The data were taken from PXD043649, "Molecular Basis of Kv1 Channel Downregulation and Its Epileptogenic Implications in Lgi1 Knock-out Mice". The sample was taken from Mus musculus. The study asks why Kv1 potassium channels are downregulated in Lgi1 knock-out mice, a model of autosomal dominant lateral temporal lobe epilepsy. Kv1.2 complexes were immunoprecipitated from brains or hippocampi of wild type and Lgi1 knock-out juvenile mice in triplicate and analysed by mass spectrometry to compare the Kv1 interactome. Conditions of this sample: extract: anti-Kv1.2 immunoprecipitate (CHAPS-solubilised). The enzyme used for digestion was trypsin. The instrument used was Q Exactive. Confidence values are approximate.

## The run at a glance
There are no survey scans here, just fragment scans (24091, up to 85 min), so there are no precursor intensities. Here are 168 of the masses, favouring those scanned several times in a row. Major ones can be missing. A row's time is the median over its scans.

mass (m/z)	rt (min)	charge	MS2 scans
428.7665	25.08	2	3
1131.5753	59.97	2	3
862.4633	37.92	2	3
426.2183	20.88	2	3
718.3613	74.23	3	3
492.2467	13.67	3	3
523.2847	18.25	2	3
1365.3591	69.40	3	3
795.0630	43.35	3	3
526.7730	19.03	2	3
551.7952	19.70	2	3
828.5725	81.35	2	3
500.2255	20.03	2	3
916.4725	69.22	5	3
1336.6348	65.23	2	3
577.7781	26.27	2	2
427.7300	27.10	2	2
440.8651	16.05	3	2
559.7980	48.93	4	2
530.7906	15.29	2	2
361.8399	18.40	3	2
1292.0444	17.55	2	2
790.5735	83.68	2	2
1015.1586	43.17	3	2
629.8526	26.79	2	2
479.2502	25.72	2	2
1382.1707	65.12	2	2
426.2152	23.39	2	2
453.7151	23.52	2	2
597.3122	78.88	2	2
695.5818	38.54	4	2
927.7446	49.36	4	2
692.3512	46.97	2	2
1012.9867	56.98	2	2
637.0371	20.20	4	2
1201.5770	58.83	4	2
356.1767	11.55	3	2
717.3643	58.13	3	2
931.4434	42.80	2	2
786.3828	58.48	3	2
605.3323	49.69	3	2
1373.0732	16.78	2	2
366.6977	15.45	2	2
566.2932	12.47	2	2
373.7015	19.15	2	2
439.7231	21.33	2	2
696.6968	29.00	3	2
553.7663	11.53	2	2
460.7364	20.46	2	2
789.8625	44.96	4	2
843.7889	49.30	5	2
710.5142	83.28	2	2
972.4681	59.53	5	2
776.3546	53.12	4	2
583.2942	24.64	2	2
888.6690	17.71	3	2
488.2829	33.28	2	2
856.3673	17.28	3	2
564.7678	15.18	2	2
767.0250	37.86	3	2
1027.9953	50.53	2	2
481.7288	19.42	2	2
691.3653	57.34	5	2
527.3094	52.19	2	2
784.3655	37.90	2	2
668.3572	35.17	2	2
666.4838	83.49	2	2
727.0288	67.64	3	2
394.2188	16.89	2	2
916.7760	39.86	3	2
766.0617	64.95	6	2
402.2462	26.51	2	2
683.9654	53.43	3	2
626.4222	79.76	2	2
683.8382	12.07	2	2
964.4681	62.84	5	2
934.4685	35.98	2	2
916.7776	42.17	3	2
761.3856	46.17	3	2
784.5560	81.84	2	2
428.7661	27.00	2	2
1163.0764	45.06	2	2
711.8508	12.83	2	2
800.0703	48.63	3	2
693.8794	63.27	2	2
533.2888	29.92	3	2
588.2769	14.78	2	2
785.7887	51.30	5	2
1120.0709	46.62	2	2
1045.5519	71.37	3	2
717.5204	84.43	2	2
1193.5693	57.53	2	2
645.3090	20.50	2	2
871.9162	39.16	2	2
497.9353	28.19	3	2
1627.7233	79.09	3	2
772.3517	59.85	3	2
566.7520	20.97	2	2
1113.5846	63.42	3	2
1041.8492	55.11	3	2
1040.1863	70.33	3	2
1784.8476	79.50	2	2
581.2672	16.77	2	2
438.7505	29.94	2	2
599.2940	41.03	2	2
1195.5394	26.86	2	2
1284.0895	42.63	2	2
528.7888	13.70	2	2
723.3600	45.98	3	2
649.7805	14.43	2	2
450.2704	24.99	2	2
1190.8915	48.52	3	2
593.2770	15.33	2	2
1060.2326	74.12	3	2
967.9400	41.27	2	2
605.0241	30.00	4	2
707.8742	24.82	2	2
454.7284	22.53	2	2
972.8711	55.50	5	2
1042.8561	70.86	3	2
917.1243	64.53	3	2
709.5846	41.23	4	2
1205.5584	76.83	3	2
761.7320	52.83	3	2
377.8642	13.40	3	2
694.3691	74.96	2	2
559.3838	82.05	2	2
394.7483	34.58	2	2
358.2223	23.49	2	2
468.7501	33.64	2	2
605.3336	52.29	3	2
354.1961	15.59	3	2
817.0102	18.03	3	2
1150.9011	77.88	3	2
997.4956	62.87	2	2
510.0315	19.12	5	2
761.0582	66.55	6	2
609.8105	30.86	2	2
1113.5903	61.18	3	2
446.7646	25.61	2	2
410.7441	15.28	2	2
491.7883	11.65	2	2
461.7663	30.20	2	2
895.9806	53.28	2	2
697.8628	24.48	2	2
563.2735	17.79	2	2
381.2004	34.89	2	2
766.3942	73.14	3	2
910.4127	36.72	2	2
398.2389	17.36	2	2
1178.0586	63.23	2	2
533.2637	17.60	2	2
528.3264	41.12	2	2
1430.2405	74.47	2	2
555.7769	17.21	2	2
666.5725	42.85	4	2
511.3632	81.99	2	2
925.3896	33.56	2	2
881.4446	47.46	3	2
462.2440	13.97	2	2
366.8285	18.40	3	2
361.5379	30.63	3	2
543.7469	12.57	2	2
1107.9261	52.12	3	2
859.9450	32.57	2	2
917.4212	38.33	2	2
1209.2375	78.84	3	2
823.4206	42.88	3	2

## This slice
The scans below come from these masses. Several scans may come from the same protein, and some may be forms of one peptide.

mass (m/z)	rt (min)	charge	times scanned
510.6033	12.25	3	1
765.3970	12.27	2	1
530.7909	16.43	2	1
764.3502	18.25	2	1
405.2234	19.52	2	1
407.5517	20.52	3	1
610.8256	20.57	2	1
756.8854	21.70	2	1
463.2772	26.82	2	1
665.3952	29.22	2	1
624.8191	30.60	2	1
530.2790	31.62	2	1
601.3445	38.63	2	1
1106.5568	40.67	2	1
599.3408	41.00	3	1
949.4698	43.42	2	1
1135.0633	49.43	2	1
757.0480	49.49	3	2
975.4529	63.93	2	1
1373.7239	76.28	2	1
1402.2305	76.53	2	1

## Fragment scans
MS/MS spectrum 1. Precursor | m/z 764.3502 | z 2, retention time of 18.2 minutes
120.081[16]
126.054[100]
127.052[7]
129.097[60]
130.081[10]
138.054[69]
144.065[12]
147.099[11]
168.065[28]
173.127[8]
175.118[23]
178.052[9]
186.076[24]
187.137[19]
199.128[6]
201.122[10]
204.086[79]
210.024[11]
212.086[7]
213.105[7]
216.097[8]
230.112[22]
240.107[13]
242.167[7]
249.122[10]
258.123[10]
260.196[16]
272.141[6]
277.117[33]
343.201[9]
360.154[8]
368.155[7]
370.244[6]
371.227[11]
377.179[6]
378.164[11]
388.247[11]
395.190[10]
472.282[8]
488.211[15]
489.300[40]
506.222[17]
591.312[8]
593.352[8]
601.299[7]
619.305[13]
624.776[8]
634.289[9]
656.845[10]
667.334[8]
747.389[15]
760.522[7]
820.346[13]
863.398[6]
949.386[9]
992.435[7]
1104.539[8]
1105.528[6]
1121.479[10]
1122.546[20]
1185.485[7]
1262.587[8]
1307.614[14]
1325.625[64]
Proposed peptide: TLKEEFQQDM(ox)SR 90%
From: Xylosyl- and glucuronyltransferase LARGE1 (Large1, Q9Z1M7)
Peaks accounted for: y(1) at 175.12 | y(9) at 1185.49 | b(4) at 472.28 | y(7)-CH4SO at 863.40 | y(9)-CH4SO at 1121.48 | b(10)-H2O 2+ at 624.78 | immonium F at 120.08

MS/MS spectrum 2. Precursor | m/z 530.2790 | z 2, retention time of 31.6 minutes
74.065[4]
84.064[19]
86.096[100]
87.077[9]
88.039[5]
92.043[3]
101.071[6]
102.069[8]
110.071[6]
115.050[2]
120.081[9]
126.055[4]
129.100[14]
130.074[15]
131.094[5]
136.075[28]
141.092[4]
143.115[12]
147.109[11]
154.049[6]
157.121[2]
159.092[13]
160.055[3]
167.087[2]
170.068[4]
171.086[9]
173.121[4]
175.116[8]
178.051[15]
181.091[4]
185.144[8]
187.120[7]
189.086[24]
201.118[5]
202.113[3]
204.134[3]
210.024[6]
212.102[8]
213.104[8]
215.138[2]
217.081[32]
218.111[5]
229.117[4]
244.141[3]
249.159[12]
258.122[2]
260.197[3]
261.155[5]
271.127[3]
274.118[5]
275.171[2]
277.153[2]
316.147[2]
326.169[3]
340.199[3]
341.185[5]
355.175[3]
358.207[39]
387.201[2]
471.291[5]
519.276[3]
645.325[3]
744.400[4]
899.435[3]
Proposed peptide: SEVSWIPNK 99%
From: Xylosyl- and glucuronyltransferase LARGE1 (Large1, Q9Z1M7)
Peaks accounted for: y(2) at 261.16 | y(3) at 358.21 | y(4) at 471.29 | y(6) at 744.40 | b(2) at 217.08 | b(3) at 316.15 | y(1)-H2O at 129.10 | y(3)-H2O at 340.20 | a(2) at 189.09 | int. PN at 212.10 | int. EV at 229.12 | int. SW at 274.12 | int. SWI at 387.20 | immonium L/I at 86.10 | immonium W at 159.09

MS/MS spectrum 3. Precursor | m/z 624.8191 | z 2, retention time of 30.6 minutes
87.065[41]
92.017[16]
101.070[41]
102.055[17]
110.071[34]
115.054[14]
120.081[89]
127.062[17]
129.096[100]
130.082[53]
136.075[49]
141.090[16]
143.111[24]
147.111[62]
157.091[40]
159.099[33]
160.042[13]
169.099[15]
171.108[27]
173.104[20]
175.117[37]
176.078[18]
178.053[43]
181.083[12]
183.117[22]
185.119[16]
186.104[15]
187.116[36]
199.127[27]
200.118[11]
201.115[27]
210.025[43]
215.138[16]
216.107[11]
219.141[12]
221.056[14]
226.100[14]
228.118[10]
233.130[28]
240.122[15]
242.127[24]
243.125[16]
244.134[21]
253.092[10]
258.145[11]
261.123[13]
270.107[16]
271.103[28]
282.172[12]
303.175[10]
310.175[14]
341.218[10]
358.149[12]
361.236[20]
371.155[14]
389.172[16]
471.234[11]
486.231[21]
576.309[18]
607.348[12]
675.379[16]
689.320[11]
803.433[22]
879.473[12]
Proposed peptide: no reliable match

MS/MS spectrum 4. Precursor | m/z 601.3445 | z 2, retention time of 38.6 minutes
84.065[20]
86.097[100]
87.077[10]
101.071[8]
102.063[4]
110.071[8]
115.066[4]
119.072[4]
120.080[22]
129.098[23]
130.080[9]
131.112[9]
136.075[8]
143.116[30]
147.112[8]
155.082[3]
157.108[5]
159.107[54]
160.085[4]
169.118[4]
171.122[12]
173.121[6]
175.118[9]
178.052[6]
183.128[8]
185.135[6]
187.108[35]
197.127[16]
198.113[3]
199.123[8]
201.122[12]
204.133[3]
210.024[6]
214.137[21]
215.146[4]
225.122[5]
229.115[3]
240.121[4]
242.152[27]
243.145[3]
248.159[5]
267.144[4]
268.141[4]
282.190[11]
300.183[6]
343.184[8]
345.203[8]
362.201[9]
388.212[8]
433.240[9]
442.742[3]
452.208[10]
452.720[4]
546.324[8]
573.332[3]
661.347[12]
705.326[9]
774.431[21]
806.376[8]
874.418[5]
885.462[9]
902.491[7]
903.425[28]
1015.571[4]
Proposed peptide: SVIQLDLANTK 99%
From: Xylosyl- and glucuronyltransferase LARGE1 (Large1, Q9Z1M7)
Peaks accounted for: y(1) at 147.11 | y(2) at 248.16 | y(3) at 362.20 | y(4) at 433.24 | y(5) at 546.32 | y(6) at 661.35 | y(7) at 774.43 | y(8) at 902.49 | y(9) at 1015.57 | b(2) at 187.11 | y(8)-NH3 at 885.46 | y(8)-H2O 2+ at 442.74 | immonium L/I at 86.10 | immonium Q at 101.07

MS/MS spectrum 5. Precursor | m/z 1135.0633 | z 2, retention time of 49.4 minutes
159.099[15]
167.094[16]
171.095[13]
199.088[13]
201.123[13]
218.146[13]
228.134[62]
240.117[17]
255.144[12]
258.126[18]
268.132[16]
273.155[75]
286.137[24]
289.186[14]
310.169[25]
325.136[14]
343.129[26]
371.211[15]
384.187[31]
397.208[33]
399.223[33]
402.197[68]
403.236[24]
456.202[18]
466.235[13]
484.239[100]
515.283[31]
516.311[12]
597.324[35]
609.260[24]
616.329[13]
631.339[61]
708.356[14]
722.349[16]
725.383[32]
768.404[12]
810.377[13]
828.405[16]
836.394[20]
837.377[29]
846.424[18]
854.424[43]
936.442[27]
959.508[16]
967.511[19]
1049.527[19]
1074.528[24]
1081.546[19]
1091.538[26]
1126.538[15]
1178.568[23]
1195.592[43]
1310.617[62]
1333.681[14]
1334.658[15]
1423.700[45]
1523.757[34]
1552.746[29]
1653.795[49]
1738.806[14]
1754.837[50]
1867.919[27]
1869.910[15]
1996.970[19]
Proposed peptide: (cam)-SKELTTEIDNNIEQISSYK 65%; SK(cam)ELTTEIDNNIEQISSYK 10%
These differ only in where the modification sits.
From: Keratin, type I cytoskeletal 10 (KRT10, P13645, Homo sapiens) (or a close relative), a common contaminant, if the peptide is right
Peaks accounted for (top candidate): y(3) at 397.21 | y(4) at 484.24 | y(5) at 597.32 | y(6) at 725.38 | y(7) at 854.42 | y(8) at 967.51 | y(9) at 1081.55 | y(10) at 1195.59 | y(11) at 1310.62 | y(12) at 1423.70 | y(13) at 1552.75 | y(14) at 1653.80 | y(15) at 1754.84 | y(16) at 1867.92 | y(17) at 1996.97 | b(2) at 273.16 | b(3) at 402.20 | b(4) at 515.28 | b(5) at 616.33 | b(7) at 846.42 | b(8) at 959.51 | b(9) at 1074.53 | b(12) 2+ at 708.36 | y(10)-NH3 at 1178.57 | b(2)-H2O at 255.14 | b(3)-H2O at 384.19 | b(7)-H2O at 828.41 | precursor-NH3 2+ at 1126.54 | int. IS at 201.12 | int. NI at 228.13

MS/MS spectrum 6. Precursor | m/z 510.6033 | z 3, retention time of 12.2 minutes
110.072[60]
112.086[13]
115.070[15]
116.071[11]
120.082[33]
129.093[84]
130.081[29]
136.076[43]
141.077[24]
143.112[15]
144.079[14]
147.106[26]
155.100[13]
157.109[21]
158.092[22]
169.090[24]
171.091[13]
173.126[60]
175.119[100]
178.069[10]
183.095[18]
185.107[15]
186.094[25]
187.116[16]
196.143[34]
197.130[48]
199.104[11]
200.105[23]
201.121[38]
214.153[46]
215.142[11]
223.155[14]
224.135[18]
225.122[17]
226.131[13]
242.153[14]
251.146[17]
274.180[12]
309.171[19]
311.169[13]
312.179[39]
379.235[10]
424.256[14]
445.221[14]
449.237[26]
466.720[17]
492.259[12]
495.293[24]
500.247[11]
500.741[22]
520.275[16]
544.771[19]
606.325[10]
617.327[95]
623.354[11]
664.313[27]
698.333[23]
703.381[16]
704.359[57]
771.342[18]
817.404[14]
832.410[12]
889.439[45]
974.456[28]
Proposed peptide: QLSLAQGQSPAHHR 99%
From: Xylosyl- and glucuronyltransferase LARGE1 (Large1, Q9Z1M7)
Peaks accounted for: y(1) at 175.12 | y(2) at 312.18 | y(3) at 449.24 | y(3) 2+ at 225.12 | y(4) at 520.28 | y(5) at 617.33 | y(5) 2+ at 309.17 | y(6) at 704.36 | y(7) at 832.41 | y(8) at 889.44 | y(8) 2+ at 445.22 | y(10) 2+ at 544.77 | b(2) at 242.15 | y(1)-H2O at 157.11 | y(1)-NH3 at 158.09 | y(9)-H2O 2+ at 500.25 | y(9)-NH3 2+ at 500.74 | b(2)-H2O at 224.14 | b(3)-H2O at 311.17 | b(4)-H2O at 424.26 | b(5)-H2O at 495.29 | b(6)-H2O at 623.35 | a(2) at 214.15 | int. AQ at 200.11 | immonium H at 110.07 | immonium R-NH3 at 112.09

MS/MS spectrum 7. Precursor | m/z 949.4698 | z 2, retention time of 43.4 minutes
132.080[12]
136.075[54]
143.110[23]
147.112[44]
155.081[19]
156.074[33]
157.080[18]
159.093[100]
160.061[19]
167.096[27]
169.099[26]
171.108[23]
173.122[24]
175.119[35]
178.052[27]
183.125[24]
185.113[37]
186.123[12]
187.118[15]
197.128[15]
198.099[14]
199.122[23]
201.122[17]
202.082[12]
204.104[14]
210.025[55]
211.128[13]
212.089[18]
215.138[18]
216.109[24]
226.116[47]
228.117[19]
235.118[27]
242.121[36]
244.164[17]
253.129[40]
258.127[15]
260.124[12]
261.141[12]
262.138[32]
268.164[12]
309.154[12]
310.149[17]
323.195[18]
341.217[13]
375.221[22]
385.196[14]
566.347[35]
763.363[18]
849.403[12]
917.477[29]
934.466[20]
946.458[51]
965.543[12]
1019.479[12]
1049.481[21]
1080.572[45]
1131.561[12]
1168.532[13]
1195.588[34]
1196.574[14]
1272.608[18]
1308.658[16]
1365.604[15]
Proposed peptide: VTM(ox)QNLN(deam)DRLASYLDK 99%
From: Keratin, type I cytoskeletal 10 (KRT10, P13645, Homo sapiens) (or a close relative), a common contaminant
Peaks accounted for: y(1) at 147.11 | y(2) at 262.14 | y(3) at 375.22 | y(8) at 965.54 | y(9) at 1080.57 | y(10) at 1195.59 | y(11) at 1308.66 | y(14) 2+ at 849.40 | b(2) at 201.12 | immonium Y at 136.08

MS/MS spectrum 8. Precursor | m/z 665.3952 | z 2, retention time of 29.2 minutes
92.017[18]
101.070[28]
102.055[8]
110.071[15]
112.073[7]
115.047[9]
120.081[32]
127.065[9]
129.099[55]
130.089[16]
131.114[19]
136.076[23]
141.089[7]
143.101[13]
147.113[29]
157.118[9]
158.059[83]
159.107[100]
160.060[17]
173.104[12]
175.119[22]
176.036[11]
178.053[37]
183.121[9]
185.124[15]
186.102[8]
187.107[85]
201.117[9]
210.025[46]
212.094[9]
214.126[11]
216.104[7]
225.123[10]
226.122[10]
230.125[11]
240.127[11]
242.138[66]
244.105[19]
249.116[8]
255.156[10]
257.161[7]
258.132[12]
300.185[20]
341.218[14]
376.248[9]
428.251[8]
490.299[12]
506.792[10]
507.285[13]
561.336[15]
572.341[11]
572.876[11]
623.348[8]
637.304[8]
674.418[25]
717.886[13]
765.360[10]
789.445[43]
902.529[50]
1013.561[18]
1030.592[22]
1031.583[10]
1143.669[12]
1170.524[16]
Relative to scan 4, this peptide measures about 128.10 Da heavier. Shared peaks include that scan's b(2) and y(1). Moved by the same mass: scan 4's y(3) to 490.30 (y(4) here), y(4) to 561.34 (y(5) here), y(5) to 674.42 (y(6) here), y(6) to 789.45 (y(7) here), y(7) to 902.53 (y(8) here).
Proposed peptide: SVIQLDLANTKK 99%
From: Xylosyl- and glucuronyltransferase LARGE1 (Large1, Q9Z1M7)
Peaks accounted for: y(1) at 147.11 | y(4) at 490.30 | y(5) at 561.34 | y(6) at 674.42 | y(7) at 789.45 | y(8) at 902.53 | y(9) at 1030.59 | y(10) at 1143.67 | y(10) 2+ at 572.34 | b(2) at 187.11 | b(4) at 428.25 | y(9)-NH3 at 1013.56 | y(9)-H2O 2+ at 506.79 | y(9)-NH3 2+ at 507.29 | int. VIQ at 341.22 | immonium Q at 101.07

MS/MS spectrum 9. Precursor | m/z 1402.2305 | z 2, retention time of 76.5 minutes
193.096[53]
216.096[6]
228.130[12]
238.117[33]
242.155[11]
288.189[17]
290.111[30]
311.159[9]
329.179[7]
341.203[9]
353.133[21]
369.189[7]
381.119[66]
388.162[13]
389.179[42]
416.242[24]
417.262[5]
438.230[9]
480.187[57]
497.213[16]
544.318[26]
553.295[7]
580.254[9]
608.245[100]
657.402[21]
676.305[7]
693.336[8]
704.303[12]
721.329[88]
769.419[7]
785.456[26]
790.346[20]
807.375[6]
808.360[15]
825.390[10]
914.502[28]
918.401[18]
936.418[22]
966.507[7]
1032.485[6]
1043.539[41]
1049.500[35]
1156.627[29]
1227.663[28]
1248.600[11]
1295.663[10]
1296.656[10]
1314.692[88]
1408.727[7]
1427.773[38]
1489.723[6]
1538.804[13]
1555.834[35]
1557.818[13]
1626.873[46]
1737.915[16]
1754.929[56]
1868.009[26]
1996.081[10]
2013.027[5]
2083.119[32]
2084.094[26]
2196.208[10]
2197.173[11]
Proposed peptide: (cam)-YC(cam)VQLSQIQAQISALEEQLQQIR 90%
From: Keratin, type I cytoskeletal 10 (KRT10, P13645, Homo sapiens) (or a close relative), a common contaminant
Peaks accounted for: y(4) at 544.32 | y(5) at 657.40 | y(6) at 785.46 | y(7) at 914.50 | y(8) at 1043.54 | y(9) at 1156.63 | y(10) at 1227.66 | y(11) at 1314.69 | y(12) at 1427.77 | y(13) at 1555.83 | y(14) at 1626.87 | y(15) at 1754.93 | y(16) at 1868.01 | y(17) at 1996.08 | y(18) at 2083.12 | y(19) at 2196.21 | b(2) at 381.12 | b(3) at 480.19 | b(4) at 608.25 | b(5) at 721.33 | b(6) at 808.36 | b(7) at 936.42 | b(8) at 1049.50 | b(10) at 1248.60 | b(12) at 1489.72 | y(13)-NH3 at 1538.80 | y(13)-H2O 2+ at 769.42 | y(15)-NH3 at 1737.92 | b(5)-NH3 at 704.30 | b(6)-H2O at 790.35 | b(7)-H2O at 918.40 | b(8)-NH3 at 1032.49 | a(1) at 193.10 | a(4) at 580.25 | a(5) at 693.34 | int. SQ at 216.10 | int. QLS at 329.18 | int. C(cam)VQ at 388.16

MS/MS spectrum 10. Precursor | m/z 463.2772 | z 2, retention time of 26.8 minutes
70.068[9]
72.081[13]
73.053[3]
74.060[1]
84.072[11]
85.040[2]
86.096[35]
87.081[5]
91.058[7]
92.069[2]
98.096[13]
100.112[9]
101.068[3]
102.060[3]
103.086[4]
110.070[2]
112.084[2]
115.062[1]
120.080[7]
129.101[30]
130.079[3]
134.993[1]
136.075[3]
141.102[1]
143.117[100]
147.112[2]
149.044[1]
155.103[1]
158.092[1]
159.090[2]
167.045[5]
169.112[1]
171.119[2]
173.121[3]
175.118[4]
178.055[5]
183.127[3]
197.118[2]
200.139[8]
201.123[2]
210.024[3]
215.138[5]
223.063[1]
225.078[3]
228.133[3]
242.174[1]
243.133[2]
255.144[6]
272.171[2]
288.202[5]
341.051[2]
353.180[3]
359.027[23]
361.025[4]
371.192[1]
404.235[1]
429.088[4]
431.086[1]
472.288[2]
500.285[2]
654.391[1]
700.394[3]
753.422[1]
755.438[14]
Proposed peptide: (cam)-LSPVISPR 30%
From: Phosphodiesterase (Pde4d, F6QFD1), if the peptide is right
Peaks accounted for: y(1) at 175.12 | y(2) at 272.17 | y(4) at 472.29 | y(7) at 755.44 | b(6) at 654.39 | y(1)-NH3 at 158.09 | y(2)-NH3 at 255.14 | y(4)-NH3 2+ at 228.13 | a(1) at 143.12 | int. IS at 201.12 | immonium V at 72.08 | immonium L/I at 86.10

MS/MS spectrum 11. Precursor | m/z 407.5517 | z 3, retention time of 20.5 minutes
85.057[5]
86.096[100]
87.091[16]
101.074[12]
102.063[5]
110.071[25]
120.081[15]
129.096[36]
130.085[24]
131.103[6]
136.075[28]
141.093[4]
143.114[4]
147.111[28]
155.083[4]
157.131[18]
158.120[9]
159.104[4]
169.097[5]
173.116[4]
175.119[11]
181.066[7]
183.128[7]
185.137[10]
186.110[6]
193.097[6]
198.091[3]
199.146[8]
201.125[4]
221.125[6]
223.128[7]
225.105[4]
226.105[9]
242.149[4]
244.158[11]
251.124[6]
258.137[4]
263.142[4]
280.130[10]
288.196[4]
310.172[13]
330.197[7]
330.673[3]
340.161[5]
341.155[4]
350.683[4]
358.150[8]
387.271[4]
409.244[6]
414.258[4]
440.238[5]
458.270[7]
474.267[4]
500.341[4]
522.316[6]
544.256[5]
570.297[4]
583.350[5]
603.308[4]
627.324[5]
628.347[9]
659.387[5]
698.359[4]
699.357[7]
Proposed peptide: QNVGYHIVYK 95%
From: Xylosyl- and glucuronyltransferase LARGE1 (Large1, Q9Z1M7)
Peaks accounted for: y(1) at 147.11 | y(2) at 310.17 | y(3) at 409.24 | y(5) at 659.39 | y(5) 2+ at 330.20 | y(7) 2+ at 440.24 | y(1)-NH3 at 130.09 | b(5)-H2O at 544.26 | b(6)-H2O 2+ at 341.16 | int. GYH at 358.15 | immonium L/I at 86.10 | immonium H at 110.07 | immonium Y at 136.08

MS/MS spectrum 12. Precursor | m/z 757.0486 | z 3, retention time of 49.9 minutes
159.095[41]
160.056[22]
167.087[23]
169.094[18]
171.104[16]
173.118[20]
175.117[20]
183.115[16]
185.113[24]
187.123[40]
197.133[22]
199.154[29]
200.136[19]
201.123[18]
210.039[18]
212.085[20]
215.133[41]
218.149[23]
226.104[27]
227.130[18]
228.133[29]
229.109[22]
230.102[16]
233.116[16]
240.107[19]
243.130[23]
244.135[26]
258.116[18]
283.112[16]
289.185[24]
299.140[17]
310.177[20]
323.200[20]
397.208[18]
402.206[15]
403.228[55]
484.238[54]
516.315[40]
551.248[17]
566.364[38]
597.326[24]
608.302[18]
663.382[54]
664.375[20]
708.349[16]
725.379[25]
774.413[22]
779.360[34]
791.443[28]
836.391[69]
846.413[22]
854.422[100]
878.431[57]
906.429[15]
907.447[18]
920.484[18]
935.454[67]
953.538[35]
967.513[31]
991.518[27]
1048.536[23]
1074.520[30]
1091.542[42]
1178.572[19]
Proposed peptide: SKELTTE(cam)IDNNIEQISSYK 35%; SKE(cam)LTTEIDNNIEQISSYK 20%; SK(cam)ELTTEIDNNIEQISSYK 10%; (cam)-SKELTTEIDNNIEQISSYK 5%
These differ only in where the modification sits.
From: Keratin, type I cytoskeletal 10 (KRT10, P13645, Homo sapiens) (or a close relative), a common contaminant, if the peptide is right
Peaks accounted for (top candidate): y(2) at 310.18 | y(3) at 397.21 | y(4) at 484.24 | y(5) at 597.33 | y(6) at 725.38 | y(7) at 854.42 | y(8) at 967.51 | y(15) 2+ at 906.43 | y(18) 2+ at 1091.54 | b(7) at 846.41 | b(9) at 1074.52 | b(12) 2+ at 708.35 | y(10)-NH3 at 1178.57

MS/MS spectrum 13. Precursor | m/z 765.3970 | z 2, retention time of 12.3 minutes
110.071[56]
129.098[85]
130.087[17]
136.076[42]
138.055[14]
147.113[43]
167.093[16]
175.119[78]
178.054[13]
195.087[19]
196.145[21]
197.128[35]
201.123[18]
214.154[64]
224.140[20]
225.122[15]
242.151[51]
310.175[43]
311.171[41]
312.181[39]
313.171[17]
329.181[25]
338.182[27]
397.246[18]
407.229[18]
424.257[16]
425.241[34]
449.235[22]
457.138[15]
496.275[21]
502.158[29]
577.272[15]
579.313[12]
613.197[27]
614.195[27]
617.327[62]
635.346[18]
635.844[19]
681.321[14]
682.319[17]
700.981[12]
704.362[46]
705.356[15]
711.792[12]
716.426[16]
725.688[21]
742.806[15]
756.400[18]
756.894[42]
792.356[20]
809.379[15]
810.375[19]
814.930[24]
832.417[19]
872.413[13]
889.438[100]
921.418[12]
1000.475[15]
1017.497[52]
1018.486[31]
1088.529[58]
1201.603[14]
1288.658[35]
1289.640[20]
The same neutral mass as scan 6, in a different charge state and at about the same time. Recurring here: that scan's b(2), y(1), y(2), y(3), y(5), y(6), y(7) and y(8).
Proposed peptide: QLSLAQGQSPAHHR 99%
From: Xylosyl- and glucuronyltransferase LARGE1 (Large1, Q9Z1M7)
Peaks accounted for: y(1) at 175.12 | y(2) at 312.18 | y(3) at 449.24 | y(5) at 617.33 | y(6) at 704.36 | y(7) at 832.42 | y(8) at 889.44 | y(9) at 1017.50 | y(10) at 1088.53 | y(11) at 1201.60 | y(12) at 1288.66 | b(2) at 242.15 | b(3) at 329.18 | y(8)-NH3 at 872.41 | y(9)-NH3 at 1000.48 | b(2)-H2O at 224.14 | b(2)-NH3 at 225.12 | b(3)-H2O at 311.17 | b(4)-H2O at 424.26 | b(4)-NH3 at 425.24 | b(5)-NH3 at 496.28 | a(2) at 214.15 | precursor-H2O 2+ at 756.40 | precursor-NH3 2+ at 756.89 | int. LS at 201.12 | immonium H at 110.07

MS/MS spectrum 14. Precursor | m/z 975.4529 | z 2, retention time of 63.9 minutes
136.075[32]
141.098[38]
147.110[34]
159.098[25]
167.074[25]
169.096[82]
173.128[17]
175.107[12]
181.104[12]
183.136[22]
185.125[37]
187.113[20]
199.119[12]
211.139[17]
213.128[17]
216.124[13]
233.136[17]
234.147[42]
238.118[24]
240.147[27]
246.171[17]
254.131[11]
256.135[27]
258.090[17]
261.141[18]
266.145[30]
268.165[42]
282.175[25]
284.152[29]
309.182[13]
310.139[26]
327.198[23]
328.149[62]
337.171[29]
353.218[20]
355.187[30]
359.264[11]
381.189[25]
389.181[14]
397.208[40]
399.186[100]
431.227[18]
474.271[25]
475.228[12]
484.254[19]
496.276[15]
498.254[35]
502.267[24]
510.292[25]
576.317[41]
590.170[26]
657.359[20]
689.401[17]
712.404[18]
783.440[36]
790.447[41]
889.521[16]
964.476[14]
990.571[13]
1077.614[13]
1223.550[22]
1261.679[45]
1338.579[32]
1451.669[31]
Proposed peptide: GLPQ(deam)LFC(cam)SSSC(cam)LTTYSK 50%
From: Zinc finger MYM-type protein 3 (Zmym3, Q9JLM4), if the peptide is right
Peaks accounted for: y(2) at 234.15 | y(4) at 498.25 | b(3) at 268.17 | b(4) at 397.21 | b(5) at 510.29 | b(6) at 657.36 | immonium Y at 136.08

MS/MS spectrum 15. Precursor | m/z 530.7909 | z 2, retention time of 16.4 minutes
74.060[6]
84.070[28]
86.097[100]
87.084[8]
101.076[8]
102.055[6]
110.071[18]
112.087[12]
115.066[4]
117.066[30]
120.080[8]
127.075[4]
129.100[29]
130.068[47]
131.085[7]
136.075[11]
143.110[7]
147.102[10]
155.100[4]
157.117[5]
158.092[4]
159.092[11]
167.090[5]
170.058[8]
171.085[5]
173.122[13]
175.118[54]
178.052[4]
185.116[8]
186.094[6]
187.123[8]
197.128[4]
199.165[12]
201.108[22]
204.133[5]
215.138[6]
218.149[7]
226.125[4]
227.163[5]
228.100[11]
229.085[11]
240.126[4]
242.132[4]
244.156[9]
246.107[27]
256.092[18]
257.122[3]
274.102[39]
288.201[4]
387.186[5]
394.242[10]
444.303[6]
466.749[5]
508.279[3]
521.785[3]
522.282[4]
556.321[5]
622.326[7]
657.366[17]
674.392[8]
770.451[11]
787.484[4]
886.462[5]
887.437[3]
Proposed peptide: (cam)-SEITELRR 20%; SE(cam)ITELRR 15%
These differ only in where the modification sits.
From: Keratin, type I cytoskeletal 10 (KRT10, P13645, Homo sapiens) (or a close relative), a common contaminant, if the peptide is right
Peaks accounted for (top candidate): y(1) at 175.12 | y(3) at 444.30 | y(5) at 674.39 | y(6) 2+ at 394.24 | b(2) at 274.10 | b(3) at 387.19 | b(7) at 886.46 | y(1)-NH3 at 158.09 | y(4)-NH3 at 556.32 | y(5)-NH3 at 657.37 | y(6)-NH3 at 770.45 | b(2)-H2O at 256.09 | a(1) at 117.07 | a(2) at 246.11 | precursor-H2O 2+ at 521.79 | int. IT-H2O at 197.13 | int. IT at 215.14 | immonium T at 74.06 | immonium L/I at 86.10 | immonium E at 102.06 | immonium R-NH3 at 112.09 | precursor-H2O 2+ M+1 at 522.28

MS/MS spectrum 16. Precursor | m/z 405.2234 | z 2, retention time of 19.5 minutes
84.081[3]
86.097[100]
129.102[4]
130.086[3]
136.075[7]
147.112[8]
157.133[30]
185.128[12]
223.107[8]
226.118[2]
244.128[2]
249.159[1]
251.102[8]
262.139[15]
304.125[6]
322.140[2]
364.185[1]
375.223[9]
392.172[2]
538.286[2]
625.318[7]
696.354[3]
Against scan 7, the neutral mass is about 1088.49 Da lighter. Shared peaks include that scan's y(1), y(2) and y(3).
Proposed peptide: LASYLDK 99%
From: Keratin, type I cytoskeletal 10 (KRT10, P13645, Homo sapiens) (or a close relative), a common contaminant
Peaks accounted for: y(1) at 147.11 | y(2) at 262.14 | y(3) at 375.22 | y(4) at 538.29 | y(5) at 625.32 | y(6) at 696.35 | b(2) at 185.13 | y(1)-H2O at 129.10 | y(1)-NH3 at 130.09 | y(2)-H2O at 244.13 | a(2) at 157.13 | int. SY-CO at 223.11 | int. SY at 251.10 | int. ASY at 322.14 | int. SYL at 364.19 | immonium K-NH3 at 84.08 | immonium L/I at 86.10 | immonium Y at 136.08

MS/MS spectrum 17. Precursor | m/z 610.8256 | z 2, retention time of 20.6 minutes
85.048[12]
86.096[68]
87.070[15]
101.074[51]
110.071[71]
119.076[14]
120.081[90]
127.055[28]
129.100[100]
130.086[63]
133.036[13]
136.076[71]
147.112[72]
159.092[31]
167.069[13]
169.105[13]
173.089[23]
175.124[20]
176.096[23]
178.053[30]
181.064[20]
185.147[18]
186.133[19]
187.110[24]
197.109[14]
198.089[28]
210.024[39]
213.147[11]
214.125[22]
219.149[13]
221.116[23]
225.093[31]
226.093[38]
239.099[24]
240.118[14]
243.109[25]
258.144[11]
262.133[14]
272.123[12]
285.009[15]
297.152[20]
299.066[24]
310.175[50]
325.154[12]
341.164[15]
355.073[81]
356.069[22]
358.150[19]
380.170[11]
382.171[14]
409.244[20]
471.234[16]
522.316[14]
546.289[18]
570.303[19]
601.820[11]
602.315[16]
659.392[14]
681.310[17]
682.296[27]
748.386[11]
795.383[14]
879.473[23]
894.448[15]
The same neutral mass as scan 11, at another charge and at about the same time. The peaks in common include that scan's y(1), y(2), y(3) and y(5).
Proposed peptide: QNVGYHIVYK 99%
From: Xylosyl- and glucuronyltransferase LARGE1 (Large1, Q9Z1M7)
Peaks accounted for: y(1) at 147.11 | y(2) at 310.18 | y(3) at 409.24 | y(5) at 659.39 | y(7) at 879.47 | b(2) at 243.11 | y(1)-NH3 at 130.09 | b(3)-NH3 at 325.15 | b(4)-NH3 at 382.17 | b(6)-H2O at 681.31 | b(6)-NH3 at 682.30 | b(7)-NH3 at 795.38 | b(8)-NH3 at 894.45 | precursor-H2O 2+ at 601.82 | precursor-NH3 2+ at 602.32 | int. GYH at 358.15 | int. GYHI at 471.23 | immonium L/I at 86.10 | immonium H at 110.07 | immonium Y at 136.08

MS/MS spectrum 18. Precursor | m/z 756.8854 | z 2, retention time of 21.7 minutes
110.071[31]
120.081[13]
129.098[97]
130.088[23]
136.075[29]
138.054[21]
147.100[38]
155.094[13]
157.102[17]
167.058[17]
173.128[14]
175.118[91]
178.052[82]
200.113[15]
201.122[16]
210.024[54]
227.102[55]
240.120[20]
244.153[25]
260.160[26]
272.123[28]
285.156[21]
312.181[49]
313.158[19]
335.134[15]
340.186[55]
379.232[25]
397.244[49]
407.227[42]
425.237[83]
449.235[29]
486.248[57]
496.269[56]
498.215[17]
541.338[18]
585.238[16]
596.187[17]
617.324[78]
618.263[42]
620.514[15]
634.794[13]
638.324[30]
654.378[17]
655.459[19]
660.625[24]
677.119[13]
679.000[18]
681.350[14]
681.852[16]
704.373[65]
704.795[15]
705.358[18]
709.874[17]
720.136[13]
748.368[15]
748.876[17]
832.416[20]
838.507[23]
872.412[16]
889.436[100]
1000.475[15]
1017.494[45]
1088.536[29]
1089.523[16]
Relative to scan 13, this peptide measures about 17.02 Da lighter. Shared peaks include that scan's y(1), y(2), y(3), y(5), y(7), y(8), y(9) and y(10).
Proposed peptide: (pyro)-QLSLAQGQSPAHHR 99%
From: Xylosyl- and glucuronyltransferase LARGE1 (Large1, Q9Z1M7)
Peaks accounted for: y(1) at 175.12 | y(2) at 312.18 | y(3) at 449.24 | y(5) at 617.32 | y(7) at 832.42 | y(8) at 889.44 | y(9) at 1017.49 | y(10) at 1088.54 | b(4) at 425.24 | b(5) at 496.27 | b(7) at 681.35 | y(8)-NH3 at 872.41 | y(9)-NH3 at 1000.48 | b(4)-H2O at 407.23 | a(4) at 397.24 | precursor-NH3 2+ at 748.37 | immonium H at 110.07 | precursor-NH3 2+ M+1 at 748.88

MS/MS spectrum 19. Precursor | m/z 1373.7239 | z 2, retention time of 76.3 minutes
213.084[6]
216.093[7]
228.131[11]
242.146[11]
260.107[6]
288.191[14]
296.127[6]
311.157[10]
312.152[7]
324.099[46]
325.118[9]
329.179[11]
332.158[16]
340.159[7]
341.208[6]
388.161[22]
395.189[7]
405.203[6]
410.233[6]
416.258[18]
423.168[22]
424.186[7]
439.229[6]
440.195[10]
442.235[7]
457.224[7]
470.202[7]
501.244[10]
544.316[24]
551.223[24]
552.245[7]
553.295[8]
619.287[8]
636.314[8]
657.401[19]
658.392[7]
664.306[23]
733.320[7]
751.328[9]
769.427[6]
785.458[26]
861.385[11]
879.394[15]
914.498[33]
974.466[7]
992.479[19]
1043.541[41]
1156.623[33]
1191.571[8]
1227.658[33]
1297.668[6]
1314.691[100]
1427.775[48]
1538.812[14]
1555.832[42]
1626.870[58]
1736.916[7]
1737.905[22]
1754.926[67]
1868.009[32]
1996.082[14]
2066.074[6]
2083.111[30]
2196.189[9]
Compared with scan 9, this peptide measures about 57.01 Da lighter. The peaks in common include scan 9's y(12), y(13), y(14), y(15), y(16), y(17), y(18) and y(19). Moved by the same mass: scan 9's b(2) to 324.10, b(3) to 423.17, b(4) to 551.22, b(5) to 664.31, b(7) to 879.39.
Proposed peptide: YC(cam)VQLSQIQAQISALEEQLQQIR 99%
From: Keratin, type I cytoskeletal 10 (KRT10, P13645, Homo sapiens) (or a close relative), a common contaminant
Peaks accounted for: y(3) at 416.26 | y(4) at 544.32 | y(5) at 657.40 | y(6) at 785.46 | y(7) at 914.50 | y(8) at 1043.54 | y(9) at 1156.62 | y(10) at 1227.66 | y(11) at 1314.69 | y(12) at 1427.78 | y(13) at 1555.83 | y(14) at 1626.87 | y(15) at 1754.93 | y(16) at 1868.01 | y(17) at 1996.08 | y(18) at 2083.11 | y(19) at 2196.19 | b(2) at 324.10 | b(3) at 423.17 | b(4) at 551.22 | b(5) at 664.31 | b(7) at 879.39 | b(8) at 992.48 | b(10) at 1191.57 | y(11)-NH3 at 1297.67 | y(13)-NH3 at 1538.81 | y(15)-H2O at 1736.92 | y(15)-NH3 at 1737.91 | y(18)-NH3 at 2066.07 | b(7)-H2O at 861.39 | b(8)-H2O at 974.47 | a(5) at 636.31 | int. VQ at 228.13 | int. QL at 242.15 | int. QLS at 329.18 | int. C(cam)VQ at 388.16 | int. C(cam)VQL at 501.24

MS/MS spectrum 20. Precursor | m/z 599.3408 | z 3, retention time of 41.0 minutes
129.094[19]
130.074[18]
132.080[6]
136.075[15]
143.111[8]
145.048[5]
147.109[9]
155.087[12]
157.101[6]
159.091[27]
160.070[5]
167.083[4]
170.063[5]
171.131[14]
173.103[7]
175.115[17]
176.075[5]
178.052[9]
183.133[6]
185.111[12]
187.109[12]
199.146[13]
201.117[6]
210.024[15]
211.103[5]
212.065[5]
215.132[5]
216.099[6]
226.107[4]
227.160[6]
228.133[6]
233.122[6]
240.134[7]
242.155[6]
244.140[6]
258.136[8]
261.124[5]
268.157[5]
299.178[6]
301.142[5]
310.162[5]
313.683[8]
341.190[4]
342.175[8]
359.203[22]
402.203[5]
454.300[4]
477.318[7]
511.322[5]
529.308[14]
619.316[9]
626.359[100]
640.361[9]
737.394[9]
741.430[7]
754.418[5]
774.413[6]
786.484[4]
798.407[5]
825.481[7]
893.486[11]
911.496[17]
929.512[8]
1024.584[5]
Proposed peptide: LLIHYTSTLQPGIPSR 90%
From: Immunoglobulin kappa chain variable 19-93 (Igkv19-93, A0A0G2JFZ3)
Peaks accounted for: y(3) at 359.20 | y(5) at 529.31 | y(6) at 626.36 | y(6) 2+ at 313.68 | y(7) at 754.42 | b(4) at 477.32 | b(6) at 741.43 | b(8) at 929.51 | y(2)-H2O at 244.14 | y(3)-H2O at 341.19 | y(3)-NH3 at 342.18 | y(4)-NH3 2+ at 228.13 | y(7)-NH3 at 737.39 | b(8)-H2O at 911.50 | b(9)-H2O at 1024.58 | immonium Y at 136.08

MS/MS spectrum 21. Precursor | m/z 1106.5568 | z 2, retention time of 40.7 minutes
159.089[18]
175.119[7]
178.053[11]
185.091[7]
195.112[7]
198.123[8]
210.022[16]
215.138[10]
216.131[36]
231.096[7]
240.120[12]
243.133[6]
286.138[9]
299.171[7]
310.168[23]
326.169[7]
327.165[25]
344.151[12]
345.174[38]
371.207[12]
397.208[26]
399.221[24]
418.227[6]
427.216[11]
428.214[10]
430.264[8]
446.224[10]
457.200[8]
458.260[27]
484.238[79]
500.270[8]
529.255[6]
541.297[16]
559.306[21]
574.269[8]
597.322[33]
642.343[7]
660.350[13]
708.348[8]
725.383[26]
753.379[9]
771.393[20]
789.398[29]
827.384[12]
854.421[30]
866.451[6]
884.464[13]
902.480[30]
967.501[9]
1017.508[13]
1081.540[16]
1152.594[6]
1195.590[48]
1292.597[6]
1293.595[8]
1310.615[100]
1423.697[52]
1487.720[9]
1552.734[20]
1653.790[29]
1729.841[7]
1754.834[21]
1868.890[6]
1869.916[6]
Proposed peptide: SKELTTEIDNNIEQISSYK 99%
From: Keratin, type I cytoskeletal 10 (KRT10, P13645, Homo sapiens) (or a close relative), a common contaminant
Peaks accounted for: y(3) at 397.21 | y(4) at 484.24 | y(5) at 597.32 | y(6) at 725.38 | y(7) at 854.42 | y(8) at 967.50 | y(9) at 1081.54 | y(10) at 1195.59 | y(11) at 1310.62 | y(12) at 1423.70 | y(13) at 1552.73 | y(14) at 1653.79 | y(15) at 1754.83 | b(2) at 216.13 | b(3) at 345.17 | b(4) at 458.26 | b(5) at 559.31 | b(6) at 660.35 | b(7) at 789.40 | b(8) at 902.48 | b(9) at 1017.51 | b(13) at 1487.72 | y(6)-NH3 at 708.35 | y(11)-H2O at 1292.60 | y(11)-NH3 at 1293.60 | b(2)-H2O at 198.12 | b(3)-H2O at 327.17 | b(5)-H2O at 541.30 | b(6)-H2O at 642.34 | b(7)-H2O at 771.39 | b(8)-H2O at 884.46 | a(4) at 430.26 | int. LT at 215.14 | int. TE at 231.10 | int. EL at 243.13 | int. IDNN at 457.20

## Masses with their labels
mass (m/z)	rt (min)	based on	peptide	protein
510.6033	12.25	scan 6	QLSLAQGQSPAHHR	Large1
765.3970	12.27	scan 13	QLSLAQGQSPAHHR	Large1
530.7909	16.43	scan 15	(cam)-SEITELRR (only a guess)	KRT10 of Homo sapiens (or a close relative), a contaminant, if the peptide is right
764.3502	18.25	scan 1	TLKEEFQQDM(ox)SR	Large1
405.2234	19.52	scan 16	LASYLDK	KRT10 of Homo sapiens (or a close relative), a contaminant
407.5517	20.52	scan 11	QNVGYHIVYK	Large1
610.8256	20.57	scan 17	QNVGYHIVYK	Large1
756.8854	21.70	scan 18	(pyro)-QLSLAQGQSPAHHR	Large1
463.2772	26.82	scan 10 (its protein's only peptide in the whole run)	(cam)-LSPVISPR (only a guess)	Pde4d, if the peptide is right (rests on one peptide)
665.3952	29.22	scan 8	SVIQLDLANTKK	Large1
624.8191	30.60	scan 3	unknown	-
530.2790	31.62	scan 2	SEVSWIPNK	Large1
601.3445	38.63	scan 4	SVIQLDLANTK	Large1
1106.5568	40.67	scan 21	SKELTTEIDNNIEQISSYK	KRT10 of Homo sapiens (or a close relative), a contaminant
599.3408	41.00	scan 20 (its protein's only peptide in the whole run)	LLIHYTSTLQPGIPSR	Igkv19-93 (rests on one peptide)
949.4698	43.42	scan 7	VTM(ox)QNLN(deam)DRLASYLDK	KRT10 of Homo sapiens (or a close relative), a contaminant
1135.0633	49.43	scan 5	(cam)-SKELTTEIDNNIEQISSYK (uncertain)	KRT10 of Homo sapiens (or a close relative), a contaminant, if the peptide is right
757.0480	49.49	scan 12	SKELTTE(cam)IDNNIEQISSYK (only a guess)	KRT10 of Homo sapiens (or a close relative), a contaminant, if the peptide is right
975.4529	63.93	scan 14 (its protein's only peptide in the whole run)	GLPQ(deam)LFC(cam)SSSC(cam)LTTYSK (uncertain)	Zmym3, if the peptide is right (rests on one peptide)
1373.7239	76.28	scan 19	YC(cam)VQLSQIQAQISALEEQLQQIR	KRT10 of Homo sapiens (or a close relative), a contaminant
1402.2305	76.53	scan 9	(cam)-YC(cam)VQLSQIQAQISALEEQLQQIR	KRT10 of Homo sapiens (or a close relative), a contaminant

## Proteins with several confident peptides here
- Scans 1, 2, 4, 6, 8, 11, 13, 17 and 18: 6 peptides of Xylosyl- and glucuronyltransferase LARGE1 (Large1, Q9Z1M7). These scans cover residues 82-95, 206-214, 527-536, 579-590 and 729-740 of its 756 residues.
- Scans 7, 9, 16, 19 and 21: 4 peptides of Keratin, type I cytoskeletal 10 (KRT10, P13645, Homo sapiens), a common contaminant. These scans cover residues 148-163, 344-362 and 400-422 of its 584 residues. 1 of the peptides could also come from a close relative. Scans 5, 12 and 15 may belong here too.